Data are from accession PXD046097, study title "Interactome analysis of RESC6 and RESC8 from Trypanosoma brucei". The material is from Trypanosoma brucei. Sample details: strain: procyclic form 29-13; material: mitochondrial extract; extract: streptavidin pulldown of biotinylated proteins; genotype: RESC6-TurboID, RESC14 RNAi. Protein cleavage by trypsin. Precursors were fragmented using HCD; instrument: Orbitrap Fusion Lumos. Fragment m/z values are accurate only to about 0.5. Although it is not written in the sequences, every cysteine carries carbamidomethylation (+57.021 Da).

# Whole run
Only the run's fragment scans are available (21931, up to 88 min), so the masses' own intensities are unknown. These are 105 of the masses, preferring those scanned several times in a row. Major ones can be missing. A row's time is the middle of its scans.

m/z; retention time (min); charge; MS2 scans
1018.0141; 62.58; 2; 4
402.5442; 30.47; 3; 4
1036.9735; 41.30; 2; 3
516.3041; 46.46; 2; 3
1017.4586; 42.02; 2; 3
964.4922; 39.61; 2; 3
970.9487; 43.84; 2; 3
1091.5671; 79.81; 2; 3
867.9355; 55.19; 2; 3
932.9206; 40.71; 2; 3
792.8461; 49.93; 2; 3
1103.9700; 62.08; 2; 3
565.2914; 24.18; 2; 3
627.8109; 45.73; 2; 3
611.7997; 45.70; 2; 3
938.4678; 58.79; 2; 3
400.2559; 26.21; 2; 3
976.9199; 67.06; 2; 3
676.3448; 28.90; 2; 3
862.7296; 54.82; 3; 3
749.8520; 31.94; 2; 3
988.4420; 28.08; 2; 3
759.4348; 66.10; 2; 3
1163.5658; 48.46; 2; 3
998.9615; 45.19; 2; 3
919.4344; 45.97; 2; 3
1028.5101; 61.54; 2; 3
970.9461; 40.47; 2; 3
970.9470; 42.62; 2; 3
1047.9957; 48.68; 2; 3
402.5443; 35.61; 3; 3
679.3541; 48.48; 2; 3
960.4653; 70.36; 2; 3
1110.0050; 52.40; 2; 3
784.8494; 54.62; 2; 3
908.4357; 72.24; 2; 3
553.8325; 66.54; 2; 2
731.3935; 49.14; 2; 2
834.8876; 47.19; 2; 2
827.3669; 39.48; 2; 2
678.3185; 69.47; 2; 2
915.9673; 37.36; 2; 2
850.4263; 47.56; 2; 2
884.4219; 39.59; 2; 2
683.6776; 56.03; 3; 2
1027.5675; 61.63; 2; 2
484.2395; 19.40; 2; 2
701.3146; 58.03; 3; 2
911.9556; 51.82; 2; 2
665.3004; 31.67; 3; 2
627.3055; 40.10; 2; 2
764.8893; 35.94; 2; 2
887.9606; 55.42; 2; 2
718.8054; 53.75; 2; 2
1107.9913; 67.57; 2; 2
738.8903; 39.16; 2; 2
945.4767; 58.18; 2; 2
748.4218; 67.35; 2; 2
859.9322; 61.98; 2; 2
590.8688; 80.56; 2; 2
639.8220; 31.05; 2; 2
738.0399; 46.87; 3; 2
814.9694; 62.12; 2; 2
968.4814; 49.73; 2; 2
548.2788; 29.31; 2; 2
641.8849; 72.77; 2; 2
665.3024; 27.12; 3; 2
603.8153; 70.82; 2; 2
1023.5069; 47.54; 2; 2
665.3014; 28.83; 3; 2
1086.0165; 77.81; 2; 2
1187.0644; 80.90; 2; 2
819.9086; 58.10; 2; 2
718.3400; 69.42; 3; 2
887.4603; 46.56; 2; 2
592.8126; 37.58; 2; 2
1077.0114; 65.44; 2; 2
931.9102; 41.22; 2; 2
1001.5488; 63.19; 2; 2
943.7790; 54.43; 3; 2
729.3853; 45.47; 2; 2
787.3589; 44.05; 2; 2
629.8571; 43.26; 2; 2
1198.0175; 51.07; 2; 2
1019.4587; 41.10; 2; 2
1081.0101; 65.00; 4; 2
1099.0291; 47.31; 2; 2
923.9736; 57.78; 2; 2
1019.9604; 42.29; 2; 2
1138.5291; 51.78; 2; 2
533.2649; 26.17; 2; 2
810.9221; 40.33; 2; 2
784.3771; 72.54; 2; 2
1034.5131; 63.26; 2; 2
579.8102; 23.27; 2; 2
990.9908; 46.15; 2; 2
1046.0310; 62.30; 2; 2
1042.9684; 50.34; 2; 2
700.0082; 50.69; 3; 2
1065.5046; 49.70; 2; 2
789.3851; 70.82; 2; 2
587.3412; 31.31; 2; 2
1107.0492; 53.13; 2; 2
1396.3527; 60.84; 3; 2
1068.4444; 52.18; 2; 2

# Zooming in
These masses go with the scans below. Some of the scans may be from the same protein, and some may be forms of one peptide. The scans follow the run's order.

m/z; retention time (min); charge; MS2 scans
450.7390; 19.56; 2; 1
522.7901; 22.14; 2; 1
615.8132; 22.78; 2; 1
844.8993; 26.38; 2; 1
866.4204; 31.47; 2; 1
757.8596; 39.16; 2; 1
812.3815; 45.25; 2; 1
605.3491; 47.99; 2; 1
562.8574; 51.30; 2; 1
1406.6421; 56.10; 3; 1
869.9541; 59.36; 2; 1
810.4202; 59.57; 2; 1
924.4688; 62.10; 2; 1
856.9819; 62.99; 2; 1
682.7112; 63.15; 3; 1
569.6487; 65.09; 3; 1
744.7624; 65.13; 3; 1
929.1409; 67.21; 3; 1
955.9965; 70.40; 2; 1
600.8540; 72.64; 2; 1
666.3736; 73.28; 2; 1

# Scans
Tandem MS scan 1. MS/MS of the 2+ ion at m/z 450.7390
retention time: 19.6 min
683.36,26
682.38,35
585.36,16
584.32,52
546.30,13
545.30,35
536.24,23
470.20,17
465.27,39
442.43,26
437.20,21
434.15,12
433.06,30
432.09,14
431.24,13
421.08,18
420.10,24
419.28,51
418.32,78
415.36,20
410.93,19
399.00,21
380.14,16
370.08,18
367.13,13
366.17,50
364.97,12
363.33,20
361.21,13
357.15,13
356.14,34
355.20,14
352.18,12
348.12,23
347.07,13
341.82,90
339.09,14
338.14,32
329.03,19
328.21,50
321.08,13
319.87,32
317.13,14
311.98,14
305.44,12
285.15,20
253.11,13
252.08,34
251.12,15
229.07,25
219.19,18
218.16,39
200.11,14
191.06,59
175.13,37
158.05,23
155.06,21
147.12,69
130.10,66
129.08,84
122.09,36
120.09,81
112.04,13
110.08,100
Fragment matches:
147.12: y1 +K
218.16: y2 +A
317.13: y3 +V
431.24: y4 +N
545.30: y5 +N
682.38: y6 +H
341.82: y6 2+
415.36: y7 2+ +F
356.14: b3 +AFH
470.20: b4 +N
584.32: b5 +N
129.08: y1-H2O
200.11: y2-H2O
338.14: b3-H2O
191.06: a2
328.21: a3
110.08: immonium H
120.09: immonium F
546.30: y5 13C
585.36: b5 13C
Interpretation: AFHNNVAK, 0.99
Protein: Methyltransferase (Tb11.02.5100, Q384U7)

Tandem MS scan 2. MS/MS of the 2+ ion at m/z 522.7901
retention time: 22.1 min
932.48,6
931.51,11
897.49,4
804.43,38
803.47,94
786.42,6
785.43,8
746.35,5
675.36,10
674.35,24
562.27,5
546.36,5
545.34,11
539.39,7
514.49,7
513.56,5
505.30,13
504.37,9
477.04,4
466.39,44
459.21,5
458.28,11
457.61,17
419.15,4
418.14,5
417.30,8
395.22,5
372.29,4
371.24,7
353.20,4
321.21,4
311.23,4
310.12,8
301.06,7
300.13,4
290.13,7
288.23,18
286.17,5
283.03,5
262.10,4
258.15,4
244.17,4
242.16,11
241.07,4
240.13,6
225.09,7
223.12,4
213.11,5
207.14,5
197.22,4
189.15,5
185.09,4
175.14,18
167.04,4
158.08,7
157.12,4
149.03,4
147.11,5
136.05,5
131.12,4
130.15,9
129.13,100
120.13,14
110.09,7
Fragment matches:
175.14: y1 +R
288.23: y2 +I
417.30: y3 +E
545.34: y4 +Q
674.35: y5 +E
803.47: y6 +E
931.51: y7 +K
466.39: y7 2+
242.16: b2 +LK
371.24: b3 +E
157.12: y1-H2O
158.08: y1-NH3
785.43: y6-H2O
225.09: b2-NH3
353.20: b3-H2O
546.36: y4 13C
675.36: y5 13C
804.43: y6 13C
932.48: y7 13C
Interpretation: LKEEQEIR, 0.99
Protein: Acireductone dioxygenase (Fe(2+)-requiring) (Tb04.5D20.430, Q57UT9)

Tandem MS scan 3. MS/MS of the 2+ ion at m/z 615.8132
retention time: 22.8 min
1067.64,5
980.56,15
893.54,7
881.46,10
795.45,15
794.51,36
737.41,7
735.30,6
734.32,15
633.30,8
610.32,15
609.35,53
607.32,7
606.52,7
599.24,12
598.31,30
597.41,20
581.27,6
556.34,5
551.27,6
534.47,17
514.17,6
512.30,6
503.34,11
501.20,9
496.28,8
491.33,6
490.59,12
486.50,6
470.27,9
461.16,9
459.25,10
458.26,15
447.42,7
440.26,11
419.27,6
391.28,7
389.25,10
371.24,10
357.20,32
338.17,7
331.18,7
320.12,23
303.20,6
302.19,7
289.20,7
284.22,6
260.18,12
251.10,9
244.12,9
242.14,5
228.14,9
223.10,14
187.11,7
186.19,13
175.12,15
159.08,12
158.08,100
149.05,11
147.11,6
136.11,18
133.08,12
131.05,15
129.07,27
Fragment matches:
175.12: y1 +R
512.30: y4 +SSY
609.35: y5 +P
737.41: y6 +K
794.51: y7 +G
980.56: y9 +SV
1067.64: y10 +S
534.47: y10 2+
251.10: b2 +YS
158.08: y1-NH3
419.27: b4-H2O
223.10: a2
320.12: b3-H2O or y2-H2O
610.32: y5 13C
795.45: y7 13C
Interpretation: YSSVGKPSSYR, 0.99
Protein: Uncharacterized protein (Tb07.10C21.590, Q582F9)

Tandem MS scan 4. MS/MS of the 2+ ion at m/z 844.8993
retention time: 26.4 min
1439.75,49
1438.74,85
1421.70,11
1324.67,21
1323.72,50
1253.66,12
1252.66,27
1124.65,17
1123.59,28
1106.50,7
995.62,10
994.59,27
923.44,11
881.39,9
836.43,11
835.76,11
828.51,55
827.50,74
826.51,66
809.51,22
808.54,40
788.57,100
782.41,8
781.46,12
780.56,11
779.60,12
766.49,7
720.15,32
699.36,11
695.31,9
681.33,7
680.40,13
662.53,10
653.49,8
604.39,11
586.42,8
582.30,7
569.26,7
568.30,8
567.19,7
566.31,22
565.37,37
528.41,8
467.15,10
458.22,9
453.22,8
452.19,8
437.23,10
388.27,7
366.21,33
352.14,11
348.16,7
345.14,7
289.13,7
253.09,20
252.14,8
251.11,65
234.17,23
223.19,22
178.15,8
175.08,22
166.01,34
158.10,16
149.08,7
Fragment matches:
175.08: y1 +R
289.13: y2 +N
452.19: y3 +Y
565.37: y4 +L
680.40: y5 +D
808.54: y6 +K
923.44: y7 +D
994.59: y8 +A
1123.59: y9 +E
1252.66: y10 +E
1323.72: y11 +A
662.53: y11 2+
1438.74: y12 +D
720.15: y12 2+
788.57: y13 2+ +H
251.11: b2 +IH
366.21: b3 +D
437.23: b4 +A
566.31: b5 +E
695.31: b6 +E
766.49: b7 +A
881.39: b8 +D
158.10: y1-NH3
453.22: y7-H2O 2+
653.49: y11-H2O 2+
1421.70: y12-NH3
779.60: y13-H2O 2+
234.17: b2-NH3
348.16: b3-H2O
223.19: a2
835.76: p-H2O 2+
567.19: b5 13C
681.33: y5 13C
809.51: y6 13C
995.62: y8 13C
1124.65: y9 13C
1253.66: y10 13C
1324.67: y11 13C
1439.75: y12 13C
Interpretation: IHDAEEADKDLYNR, 0.99
Protein: Paraflagellar rod component (Tb08.29O9.260, Q580G8)

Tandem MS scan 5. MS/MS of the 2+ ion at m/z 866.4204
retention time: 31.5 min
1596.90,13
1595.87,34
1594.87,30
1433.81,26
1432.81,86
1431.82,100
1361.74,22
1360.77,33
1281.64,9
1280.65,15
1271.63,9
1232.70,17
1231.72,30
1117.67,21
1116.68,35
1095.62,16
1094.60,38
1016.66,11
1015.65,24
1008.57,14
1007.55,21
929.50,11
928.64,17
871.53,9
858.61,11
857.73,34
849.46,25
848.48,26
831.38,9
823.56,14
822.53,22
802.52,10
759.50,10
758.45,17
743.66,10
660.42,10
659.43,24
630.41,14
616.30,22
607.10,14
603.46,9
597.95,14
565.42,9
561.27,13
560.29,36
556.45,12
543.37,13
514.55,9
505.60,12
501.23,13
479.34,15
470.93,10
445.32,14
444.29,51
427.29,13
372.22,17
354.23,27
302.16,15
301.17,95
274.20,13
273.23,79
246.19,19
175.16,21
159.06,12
Fragment matches:
175.16: y1 +R
246.19: y2 +A
444.29: y4 +PT
543.37: y5 +V
630.41: y6 +S
758.45: y7 +Q
871.53: y8 +L
928.64: y9 +G
1015.65: y10 +S
1116.68: y11 +T
1231.72: y12 +D
1360.77: y13 +E
1431.82: y14 +A
1594.87: y15 +Y
301.17: b2 +HY
372.22: b3 +A
501.23: b4 +E
616.30: b5 +D
354.23: b3-H2O
1271.63: b12-NH3
273.23: a2
427.29: y4-NH3 or y8-H2O 2+
857.73: p-H2O 2+
445.32: y4 13C
759.50: y7 13C
929.50: y9 13C
1016.66: y10 13C
1117.67: y11 13C
1232.70: y12 13C
1361.74: y13 13C
1432.81: y14 13C
1595.87: y15 13C
Interpretation: HYAEDTSGLQSVPTAR, 0.99
Protein: Uncharacterized protein (Tb07.10C21.590, Q582F9)

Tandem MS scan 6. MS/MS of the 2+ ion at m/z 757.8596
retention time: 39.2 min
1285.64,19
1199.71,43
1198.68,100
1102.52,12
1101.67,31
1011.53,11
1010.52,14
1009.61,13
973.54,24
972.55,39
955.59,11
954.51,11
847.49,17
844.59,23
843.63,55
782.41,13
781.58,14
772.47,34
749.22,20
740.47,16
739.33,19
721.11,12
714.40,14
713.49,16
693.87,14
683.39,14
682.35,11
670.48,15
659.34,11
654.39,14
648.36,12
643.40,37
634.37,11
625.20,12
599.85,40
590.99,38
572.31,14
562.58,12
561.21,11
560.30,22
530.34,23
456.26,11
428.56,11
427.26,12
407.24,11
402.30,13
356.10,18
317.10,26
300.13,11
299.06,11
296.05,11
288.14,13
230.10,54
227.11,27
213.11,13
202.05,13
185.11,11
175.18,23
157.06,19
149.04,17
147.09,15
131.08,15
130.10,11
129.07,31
Fragment matches:
175.18: y1 +R
288.14: y2 +I
402.30: y3 +N
530.34: y4 +Q
643.40: y5 +L
772.47: y6 +E
843.63: y7 +A
972.55: y8 +E
1101.67: y9 +E
1198.68: y10 +P
599.85: y10 2+
1285.64: y11 +S
230.10: b2 +ND
317.10: b3 +S
157.06: y1-H2O
954.51: y8-H2O
590.99: y10-H2O 2+
213.11: b2-NH3
299.06: b3-H2O
202.05: a2
844.59: y7 13C
973.54: y8 13C
1102.52: y9 13C
1199.71: y10 13C
Interpretation: NDSPEEAELQNIR, 0.99
Protein: Uncharacterized protein (Tb11.01.7900, Q381G4)

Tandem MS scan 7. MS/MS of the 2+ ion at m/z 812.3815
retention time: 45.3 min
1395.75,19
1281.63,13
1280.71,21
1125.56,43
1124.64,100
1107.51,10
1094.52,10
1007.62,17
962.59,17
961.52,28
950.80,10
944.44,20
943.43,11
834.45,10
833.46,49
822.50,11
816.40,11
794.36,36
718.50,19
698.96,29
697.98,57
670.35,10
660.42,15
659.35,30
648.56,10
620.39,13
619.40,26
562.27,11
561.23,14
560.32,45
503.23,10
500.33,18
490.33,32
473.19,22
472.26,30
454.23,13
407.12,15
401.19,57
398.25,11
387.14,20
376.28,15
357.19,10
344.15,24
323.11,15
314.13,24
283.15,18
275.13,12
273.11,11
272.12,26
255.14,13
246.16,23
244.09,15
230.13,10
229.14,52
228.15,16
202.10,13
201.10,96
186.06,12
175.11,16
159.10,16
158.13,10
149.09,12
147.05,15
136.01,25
Fragment matches:
147.05: y1 +K
275.13: y2 +Q
376.28: y3 +T
490.33: y4 +N
619.40: y5 +E
718.50: y6 +V
833.46: y7 +D
961.52: y8 +Q
1124.64: y9 +Y
1280.71: y11 +GV
1395.75: y12 +D
229.14: b2 +DI
344.15: b3 +D
401.19: b4 +G
500.33: b5 +V
816.40: y7-NH3
1107.51: y9-NH3
201.10: a2
472.26: a5 or y8-H2O 2+
136.01: immonium Y
620.39: y5 13C
834.45: y7 13C
962.59: y8 13C
1125.56: y9 13C
1281.63: y11 13C
Interpretation: DIDGVYQDVENTQK, 0.99
Protein: Paraflagellar rod component (Tb08.29O9.260, Q580G8)

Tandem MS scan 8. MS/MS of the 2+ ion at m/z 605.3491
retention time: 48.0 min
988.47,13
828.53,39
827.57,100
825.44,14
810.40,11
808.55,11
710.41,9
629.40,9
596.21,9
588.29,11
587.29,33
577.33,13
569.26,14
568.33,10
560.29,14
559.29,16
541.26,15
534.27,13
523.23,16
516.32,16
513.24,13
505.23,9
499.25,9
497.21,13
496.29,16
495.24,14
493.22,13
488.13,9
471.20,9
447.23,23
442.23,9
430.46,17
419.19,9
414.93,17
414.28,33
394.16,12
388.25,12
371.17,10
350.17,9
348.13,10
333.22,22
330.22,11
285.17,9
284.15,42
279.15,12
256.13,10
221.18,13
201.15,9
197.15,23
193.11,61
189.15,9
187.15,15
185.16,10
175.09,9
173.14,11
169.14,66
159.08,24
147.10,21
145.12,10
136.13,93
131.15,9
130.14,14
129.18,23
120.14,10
Fragment matches:
147.10: y1 +K
388.25: y3 +QL
516.32: y4 +Q
629.40: y5 +L
827.57: y7 +PT
414.28: y7 2+
187.15: b2 +DA
284.15: b3 +P
129.18: y1-H2O
169.14: b2-H2O
159.08: a2
256.13: a3
828.53: y7 13C
Interpretation: DAPVPTLQQLK, 0.99
Protein: Acireductone dioxygenase (Fe(2+)-requiring) (Tb04.5D20.430, Q57UT9)

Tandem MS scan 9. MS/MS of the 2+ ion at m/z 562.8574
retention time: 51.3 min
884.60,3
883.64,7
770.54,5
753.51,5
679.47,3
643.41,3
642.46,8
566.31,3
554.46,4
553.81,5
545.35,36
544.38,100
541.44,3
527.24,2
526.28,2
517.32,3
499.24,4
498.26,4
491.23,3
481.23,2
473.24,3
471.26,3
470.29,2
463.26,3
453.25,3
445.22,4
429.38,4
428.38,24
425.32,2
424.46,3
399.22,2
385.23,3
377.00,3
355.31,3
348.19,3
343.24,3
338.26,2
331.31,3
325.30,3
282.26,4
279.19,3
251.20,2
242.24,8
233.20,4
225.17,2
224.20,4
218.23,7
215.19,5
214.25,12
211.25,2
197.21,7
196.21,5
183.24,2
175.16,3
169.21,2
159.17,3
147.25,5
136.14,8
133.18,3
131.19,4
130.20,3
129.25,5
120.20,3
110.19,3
Fragment matches:
147.25: y1 +K
218.23: y2 +A
331.31: y3 +L
428.38: y4 +P
541.44: y5 +L
642.46: y6 +T
770.54: y7 +Q
883.64: y8 +L
242.24: b2 +QL
355.31: b3 +L
753.51: y7-NH3
224.20: b2-H2O
338.26: b3-NH3
566.31: b5-H2O
679.47: b6-H2O
214.25: a2
429.38: y4 13C
643.41: y6 13C
884.60: y8 13C
Interpretation: QLLQTLPLAK, 0.99
Protein: Uncharacterized protein (Tb04.5D20.670, Q57US3)

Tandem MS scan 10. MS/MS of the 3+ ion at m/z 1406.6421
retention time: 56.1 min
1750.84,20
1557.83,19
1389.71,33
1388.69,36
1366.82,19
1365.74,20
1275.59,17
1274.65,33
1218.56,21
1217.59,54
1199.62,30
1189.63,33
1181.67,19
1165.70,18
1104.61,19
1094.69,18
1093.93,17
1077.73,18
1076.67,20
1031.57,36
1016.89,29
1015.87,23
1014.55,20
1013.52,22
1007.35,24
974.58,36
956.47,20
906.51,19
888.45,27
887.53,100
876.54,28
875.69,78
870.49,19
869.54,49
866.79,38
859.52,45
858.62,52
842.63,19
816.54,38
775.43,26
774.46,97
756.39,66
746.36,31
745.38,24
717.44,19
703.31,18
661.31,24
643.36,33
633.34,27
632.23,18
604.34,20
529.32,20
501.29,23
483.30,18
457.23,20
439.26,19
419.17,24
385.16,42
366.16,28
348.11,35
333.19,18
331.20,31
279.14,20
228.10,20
Fragment matches: none
Interpretation: no peptide assigned

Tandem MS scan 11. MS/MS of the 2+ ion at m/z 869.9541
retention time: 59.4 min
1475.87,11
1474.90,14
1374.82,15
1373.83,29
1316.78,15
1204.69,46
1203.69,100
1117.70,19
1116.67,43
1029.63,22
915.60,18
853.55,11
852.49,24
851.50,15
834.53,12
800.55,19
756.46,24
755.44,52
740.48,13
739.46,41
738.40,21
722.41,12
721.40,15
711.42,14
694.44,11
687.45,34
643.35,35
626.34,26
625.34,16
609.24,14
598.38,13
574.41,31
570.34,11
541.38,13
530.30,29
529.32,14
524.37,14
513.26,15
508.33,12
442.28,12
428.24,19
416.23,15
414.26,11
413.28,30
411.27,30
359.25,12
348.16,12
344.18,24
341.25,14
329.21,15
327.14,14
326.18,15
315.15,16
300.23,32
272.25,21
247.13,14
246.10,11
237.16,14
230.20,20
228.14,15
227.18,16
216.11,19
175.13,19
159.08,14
Fragment matches:
175.13: y1 +R
246.10: y2 +A
359.25: y3 +L
574.41: y5 +SQ
687.45: y6 +L
800.55: y7 +I
915.60: y8 +D
1029.63: y9 +N
1116.67: y10 +S
1203.69: y11 +S
1316.78: y12 +L
1373.83: y13 +G
1474.90: y14 +T
341.25: y3-H2O
247.13: b2-H2O
348.16: b3-H2O
237.16: a2
508.33: a5
1117.70: y10 13C
1204.69: y11 13C
1374.82: y13 13C
1475.87: y14 13C
Interpretation: YTTGLSSNDILSQLAR, 0.99
Protein: Uncharacterized protein (Tb11.01.1040, Q384A1)

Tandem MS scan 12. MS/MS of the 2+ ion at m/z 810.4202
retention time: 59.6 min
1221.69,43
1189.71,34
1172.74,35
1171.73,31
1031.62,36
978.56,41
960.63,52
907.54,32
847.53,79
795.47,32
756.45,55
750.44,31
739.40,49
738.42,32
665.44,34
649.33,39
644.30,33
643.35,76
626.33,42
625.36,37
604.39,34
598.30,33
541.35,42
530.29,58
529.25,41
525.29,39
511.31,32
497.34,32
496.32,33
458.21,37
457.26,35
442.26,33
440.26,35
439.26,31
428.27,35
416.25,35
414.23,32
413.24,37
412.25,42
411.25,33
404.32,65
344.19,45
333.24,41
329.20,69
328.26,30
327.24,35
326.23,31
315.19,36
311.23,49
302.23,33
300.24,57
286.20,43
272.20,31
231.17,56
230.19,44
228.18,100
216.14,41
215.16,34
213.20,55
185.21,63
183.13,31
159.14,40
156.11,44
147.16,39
Fragment matches:
665.44: y5
907.54: y7 +IE
978.56: y8 +A
1221.69: y10 +NE
215.16: b2 +VD
286.20: b3 +A
496.32: b5-NH3
625.36: b6-NH3
Interpretation: VDALNEAIEFETIR, 0.90
Protein: SET domain-containing protein (Tb09.211.1620, Q38DZ4)

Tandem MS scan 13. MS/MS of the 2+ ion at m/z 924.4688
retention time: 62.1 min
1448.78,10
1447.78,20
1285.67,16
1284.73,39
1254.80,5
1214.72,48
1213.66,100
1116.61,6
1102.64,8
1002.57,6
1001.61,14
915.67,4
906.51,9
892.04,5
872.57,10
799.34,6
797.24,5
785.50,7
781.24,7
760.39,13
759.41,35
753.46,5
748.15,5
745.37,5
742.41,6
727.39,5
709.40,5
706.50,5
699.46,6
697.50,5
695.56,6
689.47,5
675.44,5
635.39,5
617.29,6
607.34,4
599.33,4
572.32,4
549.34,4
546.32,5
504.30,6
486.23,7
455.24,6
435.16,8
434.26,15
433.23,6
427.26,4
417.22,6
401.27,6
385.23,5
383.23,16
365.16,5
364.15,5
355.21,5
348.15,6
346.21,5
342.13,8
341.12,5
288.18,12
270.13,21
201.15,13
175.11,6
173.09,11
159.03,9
Fragment matches:
175.11: y1 +R
434.26: y3 +MQ
549.34: y4 +D
759.41: y6 +PL
872.57: y7 +I
1001.61: y8 +E
1116.61: y9 +D
1213.66: y10 +P
1284.73: y11 +A
1447.78: y12 +Y
201.15: b2 +SL
288.18: b3 +S
401.27: b4 +L
635.39: b6 +YA
417.22: y3-NH3
742.41: y6-NH3
270.13: b3-H2O
383.23: b4-H2O
546.32: b5-H2O
173.09: a2
915.67: p-H2O 2+
760.39: y6 13C
1002.57: y8 13C
1214.72: y10 13C
1285.67: y11 13C
1448.78: y12 13C
Interpretation: SLSLYAPDEIPLDMQR, 0.99
Protein: Mitochondrial DNA polymerase I protein B, putative (Tb11.02.2300, Q385U8)

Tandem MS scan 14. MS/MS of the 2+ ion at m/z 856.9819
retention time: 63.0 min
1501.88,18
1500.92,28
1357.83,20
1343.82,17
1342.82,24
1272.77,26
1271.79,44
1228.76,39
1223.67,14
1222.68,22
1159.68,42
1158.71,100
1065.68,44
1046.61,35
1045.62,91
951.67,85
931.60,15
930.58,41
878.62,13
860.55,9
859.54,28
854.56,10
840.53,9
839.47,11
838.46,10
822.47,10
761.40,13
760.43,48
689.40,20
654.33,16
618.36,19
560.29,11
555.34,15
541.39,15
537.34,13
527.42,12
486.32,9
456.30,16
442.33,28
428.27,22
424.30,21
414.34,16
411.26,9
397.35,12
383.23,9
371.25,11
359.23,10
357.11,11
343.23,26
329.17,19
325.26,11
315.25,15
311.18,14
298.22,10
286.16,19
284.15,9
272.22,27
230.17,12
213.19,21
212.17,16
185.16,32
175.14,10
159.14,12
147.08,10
Fragment matches:
175.14: y1 +R
272.22: y2 +P
359.23: y3 +S
618.36: y6 +STA
689.40: y7 +A
760.43: y8 +A
859.54: y9 +V
930.58: y10 +A
1045.62: y11 +D
1158.71: y12 +I
1271.79: y13 +I
1342.82: y14 +A
1500.92: y16 +GT
213.19: b2 +IV
371.25: b4 +GT
442.33: b5 +A
555.34: b6 +I
854.56: b9 +IDA
424.30: b5-H2O
537.34: b6-H2O
185.16: a2
343.23: a4
414.34: a5
527.42: a6
761.40: y8 13C
860.55: y9 13C
931.60: y10 13C
1046.61: y11 13C
1159.68: y12 13C
1272.77: y13 13C
1343.82: y14 13C
1501.88: y16 13C
Interpretation: IVGTAIIDAVAASTASPR, 0.99
Protein: Uncharacterized protein (Tb05.28F8.800, Q57W22)

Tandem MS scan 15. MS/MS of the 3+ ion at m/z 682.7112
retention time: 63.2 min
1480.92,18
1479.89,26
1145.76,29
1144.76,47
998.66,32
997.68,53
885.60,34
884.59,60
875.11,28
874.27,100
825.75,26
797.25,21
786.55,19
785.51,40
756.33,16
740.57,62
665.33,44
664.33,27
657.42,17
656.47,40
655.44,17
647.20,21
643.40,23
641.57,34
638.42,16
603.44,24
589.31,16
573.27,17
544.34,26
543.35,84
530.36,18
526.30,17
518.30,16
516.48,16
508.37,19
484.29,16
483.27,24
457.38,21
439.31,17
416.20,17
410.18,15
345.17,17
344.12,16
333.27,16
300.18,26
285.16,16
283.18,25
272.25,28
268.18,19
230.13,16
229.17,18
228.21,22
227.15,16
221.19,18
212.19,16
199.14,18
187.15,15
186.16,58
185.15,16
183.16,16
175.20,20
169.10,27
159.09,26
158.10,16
Fragment matches:
175.20: y1 +R
345.17: y3 +GL
543.35: y5 +PT
656.47: y6 +L
785.51: y7 +E
884.59: y8 +V
997.68: y9 +I
1144.76: y10 +F
641.57: y11 2+ +H
1479.89: y13 +PT
740.57: y13 2+
797.25: y14 2+ +L
825.75: y15 2+ +G
874.27: y16 2+ +P
186.16: b2 +AN
300.18: b3 +N
664.33: b7
526.30: y5-NH3
638.42: y6-H2O
169.10: b2-NH3
283.18: b3-NH3
516.48: b10-H2O 2+
158.10: a2 or y1-NH3
272.25: y5 2+ or a3
544.34: y5 13C
657.42: y6 13C
786.55: y7 13C
885.60: y8 13C
998.66: y9 13C
1145.76: y10 13C
1480.92: y13 13C
Interpretation: ANNPGLPTHFIVELPTGLR, 0.99
Protein: Mitochondrial DNA polymerase I protein B, putative (Tb11.02.2300, Q385U8)

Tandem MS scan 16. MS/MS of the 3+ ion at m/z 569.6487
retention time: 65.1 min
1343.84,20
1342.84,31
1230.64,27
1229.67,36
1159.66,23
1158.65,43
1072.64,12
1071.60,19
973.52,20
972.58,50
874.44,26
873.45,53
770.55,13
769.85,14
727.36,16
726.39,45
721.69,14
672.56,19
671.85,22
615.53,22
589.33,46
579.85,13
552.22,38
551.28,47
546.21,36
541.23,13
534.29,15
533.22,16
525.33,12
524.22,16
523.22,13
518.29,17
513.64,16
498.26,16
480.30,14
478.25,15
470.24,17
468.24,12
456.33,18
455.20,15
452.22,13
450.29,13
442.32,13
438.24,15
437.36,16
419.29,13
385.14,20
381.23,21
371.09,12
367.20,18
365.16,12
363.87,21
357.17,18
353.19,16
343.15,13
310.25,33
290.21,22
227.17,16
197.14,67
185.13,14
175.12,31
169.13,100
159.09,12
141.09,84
Fragment matches:
175.12: y1 +R
290.21: y2 +D
419.29: y3 +E
518.29: y4 +V
589.33: y5 +A
726.39: y6 +H
363.87: y6 2+
873.45: y7 +F
437.36: y7 2+
972.58: y8 +V
1071.60: y9 +V
1158.65: y10 +S
579.85: y10 2+
1229.67: y11 +A
615.53: y11 2+
1342.84: y12 +L
671.85: y12 2+
721.69: y13 2+ +V
769.85: y14 2+ +P
546.21: y15 3+ +P
169.13: b2 +AP
365.16: b4 +PV
141.09: a2
727.36: y6 13C
874.44: y7 13C
973.52: y8 13C
1072.64: y9 13C
1159.66: y10 13C
1230.64: y11 13C
1343.84: y12 13C
Interpretation: APPVLASVVFHAVEDR, 0.99
Protein: Uncharacterized protein (Tb07.10C21.590, Q582F9)

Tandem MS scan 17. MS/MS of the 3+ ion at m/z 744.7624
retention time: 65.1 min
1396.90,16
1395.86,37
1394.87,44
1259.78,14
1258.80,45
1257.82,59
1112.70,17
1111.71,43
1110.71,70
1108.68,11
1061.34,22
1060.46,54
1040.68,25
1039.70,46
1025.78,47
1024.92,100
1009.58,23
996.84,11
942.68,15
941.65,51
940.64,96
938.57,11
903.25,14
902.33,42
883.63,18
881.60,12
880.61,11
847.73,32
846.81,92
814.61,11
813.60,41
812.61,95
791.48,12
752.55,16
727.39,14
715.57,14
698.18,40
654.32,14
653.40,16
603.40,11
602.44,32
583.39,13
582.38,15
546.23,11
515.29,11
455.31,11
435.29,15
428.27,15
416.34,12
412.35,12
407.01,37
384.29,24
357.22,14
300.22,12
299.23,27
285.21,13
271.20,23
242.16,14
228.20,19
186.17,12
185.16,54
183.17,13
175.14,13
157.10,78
Fragment matches:
175.14: y1 +R
416.34: y3 +LQ
515.29: y4 +V
602.44: y5 +S
715.57: y6 +L
812.61: y7 +P
407.01: y7 2+
883.63: y8 +A
940.64: y9 +G
1039.70: y10 +V
1110.71: y11 +A
1257.82: y12 +F
1394.87: y13 +H
698.18: y13 2+
846.81: y16 2+ +PTV
1024.92: y20 2+
1060.46: y21 2+ +A
185.16: b2 +LA
242.16: b3 +G
299.23: b4 +G
412.35: b5 +L
285.21: y2-H2O
384.29: a5
157.10: y1-H2O or a2
271.20: a4 or b6 2+
603.40: y5 13C
813.60: y7 13C
941.65: y9 13C
1040.68: y10 13C
1111.71: y11 13C
1258.80: y12 13C
1395.86: y13 13C
Interpretation: LAGGLEPTVHFAVGAPLSVLQR, 0.90
Protein: Uncharacterized protein (Tb05.28F8.800, Q57W22)

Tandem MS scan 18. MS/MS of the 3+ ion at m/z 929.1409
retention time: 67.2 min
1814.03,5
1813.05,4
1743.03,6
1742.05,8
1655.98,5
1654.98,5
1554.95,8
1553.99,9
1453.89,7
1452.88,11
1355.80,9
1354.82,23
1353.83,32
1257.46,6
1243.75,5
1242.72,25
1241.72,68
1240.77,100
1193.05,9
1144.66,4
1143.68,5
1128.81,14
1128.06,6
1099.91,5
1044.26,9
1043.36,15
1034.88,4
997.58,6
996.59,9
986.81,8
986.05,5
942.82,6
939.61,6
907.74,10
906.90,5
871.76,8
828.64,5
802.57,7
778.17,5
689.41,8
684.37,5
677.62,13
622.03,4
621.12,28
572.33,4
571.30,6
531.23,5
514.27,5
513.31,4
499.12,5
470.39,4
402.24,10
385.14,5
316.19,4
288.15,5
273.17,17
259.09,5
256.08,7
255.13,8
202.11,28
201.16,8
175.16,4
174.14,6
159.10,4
Fragment matches:
288.15: y2 +LR
201.16: y3 2+ +L
689.41: y5 +QC
802.57: y6 +I
939.61: y7 +H
470.39: y7 2+
996.59: y8 +G
1143.68: y9 +F
1240.77: y10 +P
621.12: y10 2+
1353.83: y11 +L
677.62: y11 2+
1452.88: y12 +V
1553.99: y13 +T
1654.98: y14 +T
1742.05: y15 +S
871.76: y15 2+
1813.05: y16 +A
906.90: y16 2+
942.82: y17 2+ +A
986.05: y18 2+ +S
1043.36: y19 2+ +N
1099.91: y20 2+ +L
1128.06: y21 2+ +G
1257.46: y23 2+ +EE
202.11: b2 +NS
273.17: b3 +A
402.24: b4 +E
531.23: b5 +E
255.13: b3-H2O
385.14: b4-NH3
514.27: b5-NH3
571.30: b6-NH3
684.37: b7-NH3
174.14: a2
1193.05: b23 2+ or y22 2+
997.58: y8 13C
1144.66: y9 13C
1241.72: y10 13C
1354.82: y11 13C
1453.89: y12 13C
1554.95: y13 13C
1655.98: y14 13C
1743.03: y15 13C
1814.03: y16 13C
Interpretation: NSAEEGLNSAASTTVLPFGHIQCLLR, 0.99
Protein: Uncharacterized protein (Tb05.28F8.800, Q57W22)

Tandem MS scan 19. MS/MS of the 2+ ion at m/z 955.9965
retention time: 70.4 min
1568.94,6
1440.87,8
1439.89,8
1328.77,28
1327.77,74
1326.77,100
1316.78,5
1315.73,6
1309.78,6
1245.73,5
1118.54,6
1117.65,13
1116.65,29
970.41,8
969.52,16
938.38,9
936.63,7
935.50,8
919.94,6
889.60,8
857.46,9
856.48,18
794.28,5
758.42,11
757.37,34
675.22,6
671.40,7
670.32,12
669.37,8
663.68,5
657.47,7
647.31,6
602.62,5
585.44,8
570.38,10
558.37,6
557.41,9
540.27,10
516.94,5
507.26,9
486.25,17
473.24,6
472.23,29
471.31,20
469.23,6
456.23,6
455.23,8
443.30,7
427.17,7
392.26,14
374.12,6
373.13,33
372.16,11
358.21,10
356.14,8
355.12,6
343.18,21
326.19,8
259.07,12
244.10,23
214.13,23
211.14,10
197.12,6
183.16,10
Fragment matches:
392.26: y4
507.26: y5 +D
670.32: y6 +Y
757.37: y7 +S
856.48: y8 +V
969.52: y9 +L
1116.65: y10 +F
1326.77: y12 +PI
1439.89: y13 +L
1568.94: y14 +E
214.13: b2 +VN
343.18: b3 +E
472.23: b4 +E
585.44: b5 +L
1309.78: y12-NH3
197.12: b2-NH3
326.19: b3-NH3
455.23: b4-NH3
557.41: a5
473.24: b4 13C
758.42: y7 13C
857.46: y8 13C
970.41: y9 13C
1117.65: y10 13C
1327.77: y12 13C
1440.87: y13 13C
Interpretation: VNEELPIFLVSYDTGSK, 0.99
Protein: Mitochondrial DNA polymerase I protein B, putative (Tb11.02.2300, Q385U8)

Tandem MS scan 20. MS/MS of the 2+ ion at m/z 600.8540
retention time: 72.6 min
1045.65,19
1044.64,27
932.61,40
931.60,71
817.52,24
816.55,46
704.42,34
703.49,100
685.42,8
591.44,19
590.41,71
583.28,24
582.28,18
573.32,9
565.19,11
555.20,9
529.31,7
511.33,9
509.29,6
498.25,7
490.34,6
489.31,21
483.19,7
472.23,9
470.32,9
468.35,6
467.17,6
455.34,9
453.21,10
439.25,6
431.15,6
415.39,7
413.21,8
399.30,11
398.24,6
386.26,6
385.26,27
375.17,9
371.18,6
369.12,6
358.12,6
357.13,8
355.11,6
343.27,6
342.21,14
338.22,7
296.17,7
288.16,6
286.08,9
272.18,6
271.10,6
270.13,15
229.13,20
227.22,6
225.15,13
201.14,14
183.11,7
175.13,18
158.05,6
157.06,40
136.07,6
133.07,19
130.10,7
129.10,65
Fragment matches:
175.13: y1 +R
288.16: y2 +L
375.17: y3 +S
489.31: y4 +N
590.41: y5 +T
703.49: y6 +L
816.55: y7 +I
931.60: y8 +D
1044.64: y9 +L
157.06: b2 +GV
270.13: b3 +L
385.26: b4 +D
498.25: b5 +I
472.23: y4-NH3
573.32: y5-NH3
685.42: y6-H2O
129.10: a2
470.32: a5
386.26: b4 13C
490.34: y4 13C
591.44: y5 13C
704.42: y6 13C
817.52: y7 13C
932.61: y8 13C
1045.65: y9 13C
Interpretation: GVLDILTNSLR, 0.99
Protein: Mitochondrial DNA polymerase I protein B, putative (Tb11.02.2300, Q385U8)

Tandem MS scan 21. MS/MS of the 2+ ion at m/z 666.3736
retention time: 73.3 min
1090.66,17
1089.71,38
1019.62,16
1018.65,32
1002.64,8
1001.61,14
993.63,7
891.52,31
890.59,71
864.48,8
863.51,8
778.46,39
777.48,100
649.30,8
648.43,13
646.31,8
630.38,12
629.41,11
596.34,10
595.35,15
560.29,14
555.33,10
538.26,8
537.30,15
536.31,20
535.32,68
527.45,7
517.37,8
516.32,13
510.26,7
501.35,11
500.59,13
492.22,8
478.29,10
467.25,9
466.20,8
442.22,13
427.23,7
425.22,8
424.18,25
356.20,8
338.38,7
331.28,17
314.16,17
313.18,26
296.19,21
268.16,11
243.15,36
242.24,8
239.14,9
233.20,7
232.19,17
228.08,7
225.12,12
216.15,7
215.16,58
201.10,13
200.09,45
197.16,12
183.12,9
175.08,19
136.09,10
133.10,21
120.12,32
Fragment matches:
175.08: y1 +R
232.19: y2 +G
331.28: y3 +V
478.29: y4 +F
535.32: y5 +G
777.48: y7 +LE
890.59: y8 +L
1018.65: y9 +Q
1089.71: y10 +A
243.15: b2 +EL
442.22: b4 +AQ
555.33: b5 +L
1001.61: b9
313.18: y3-H2O
646.31: y6-H2O
225.12: b2-H2O
296.19: b3-H2O
424.18: b4-H2O
215.16: a2
527.45: a5
120.12: immonium F
536.31: y5 13C
778.46: y7 13C
891.52: y8 13C
1002.64: b9 13C
1019.62: y9 13C
1090.66: y10 13C
Interpretation: ELAQLLEGFVGR, 0.99
Protein: Uncharacterized protein (Tb07.10C21.590, Q582F9)

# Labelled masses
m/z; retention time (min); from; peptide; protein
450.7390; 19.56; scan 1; AFHNNVAK; Methyltransferase (Q384U7)
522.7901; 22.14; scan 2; LKEEQEIR; Tb04.5D20.430
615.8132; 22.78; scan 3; YSSVGKPSSYR; Tb07.10C21.590
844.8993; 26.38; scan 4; IHDAEEADKDLYNR; Tb08.29O9.260
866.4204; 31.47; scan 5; HYAEDTSGLQSVPTAR; Tb07.10C21.590
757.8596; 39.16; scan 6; NDSPEEAELQNIR; Uncharacterized protein (Q381G4)
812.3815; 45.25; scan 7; DIDGVYQDVENTQK; Tb08.29O9.260
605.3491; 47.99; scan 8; DAPVPTLQQLK; Tb04.5D20.430
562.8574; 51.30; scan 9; QLLQTLPLAK; Tb04.5D20.670
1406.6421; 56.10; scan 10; unassigned; -
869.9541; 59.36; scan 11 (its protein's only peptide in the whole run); YTTGLSSNDILSQLAR; Uncharacterized protein (Q384A1) (rests on one peptide)
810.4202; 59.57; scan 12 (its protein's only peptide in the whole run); VDALNEAIEFETIR; SET domain-containing protein (Q38DZ4) (rests on one peptide)
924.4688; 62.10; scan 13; SLSLYAPDEIPLDMQR; Mitochondrial DNA polymerase I protein B, putative (Q385U8)
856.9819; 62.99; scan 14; IVGTAIIDAVAASTASPR; Tb05.28F8.800
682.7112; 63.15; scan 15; ANNPGLPTHFIVELPTGLR; Mitochondrial DNA polymerase I protein B, putative (Q385U8)
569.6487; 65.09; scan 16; APPVLASVVFHAVEDR; Tb07.10C21.590
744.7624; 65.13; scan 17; LAGGLEPTVHFAVGAPLSVLQR; Tb05.28F8.800
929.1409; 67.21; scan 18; NSAEEGLNSAASTTVLPFGHIQCLLR; Tb05.28F8.800
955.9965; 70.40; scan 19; VNEELPIFLVSYDTGSK; Mitochondrial DNA polymerase I protein B, putative (Q385U8)
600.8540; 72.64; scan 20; GVLDILTNSLR; Mitochondrial DNA polymerase I protein B, putative (Q385U8)
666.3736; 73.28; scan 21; ELAQLLEGFVGR; Tb07.10C21.590

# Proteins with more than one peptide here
- Scans 2 and 8: 2 peptides of Acireductone dioxygenase (Fe(2+)-requiring) (Tb04.5D20.430, Q57UT9). These scans cover residues 11-18 and 117-127 of its 280 residues.
- Scans 3, 5, 16 and 21: 4 peptides of Uncharacterized protein (Tb07.10C21.590, Q582F9). These scans cover residues 664-679, 749-764, 970-981 and 1393-1403 of its 1988 residues.
- Scans 4 and 7: 2 peptides of Paraflagellar rod component (Tb08.29O9.260, Q580G8). These scans cover residues 362-375 and 490-503 of its 778 residues.
- Scans 13, 15, 19 and 20: 4 peptides of Mitochondrial DNA polymerase I protein B, putative (Tb11.02.2300, Q385U8). These scans cover residues 96-112, 656-671, 906-916 and 1234-1252 of its 1404 residues.
- Scans 14, 17 and 18: 3 peptides of Uncharacterized protein (Tb05.28F8.800, Q57W22). These scans cover residues 308-329, 341-366 and 615-632 of its 726 residues.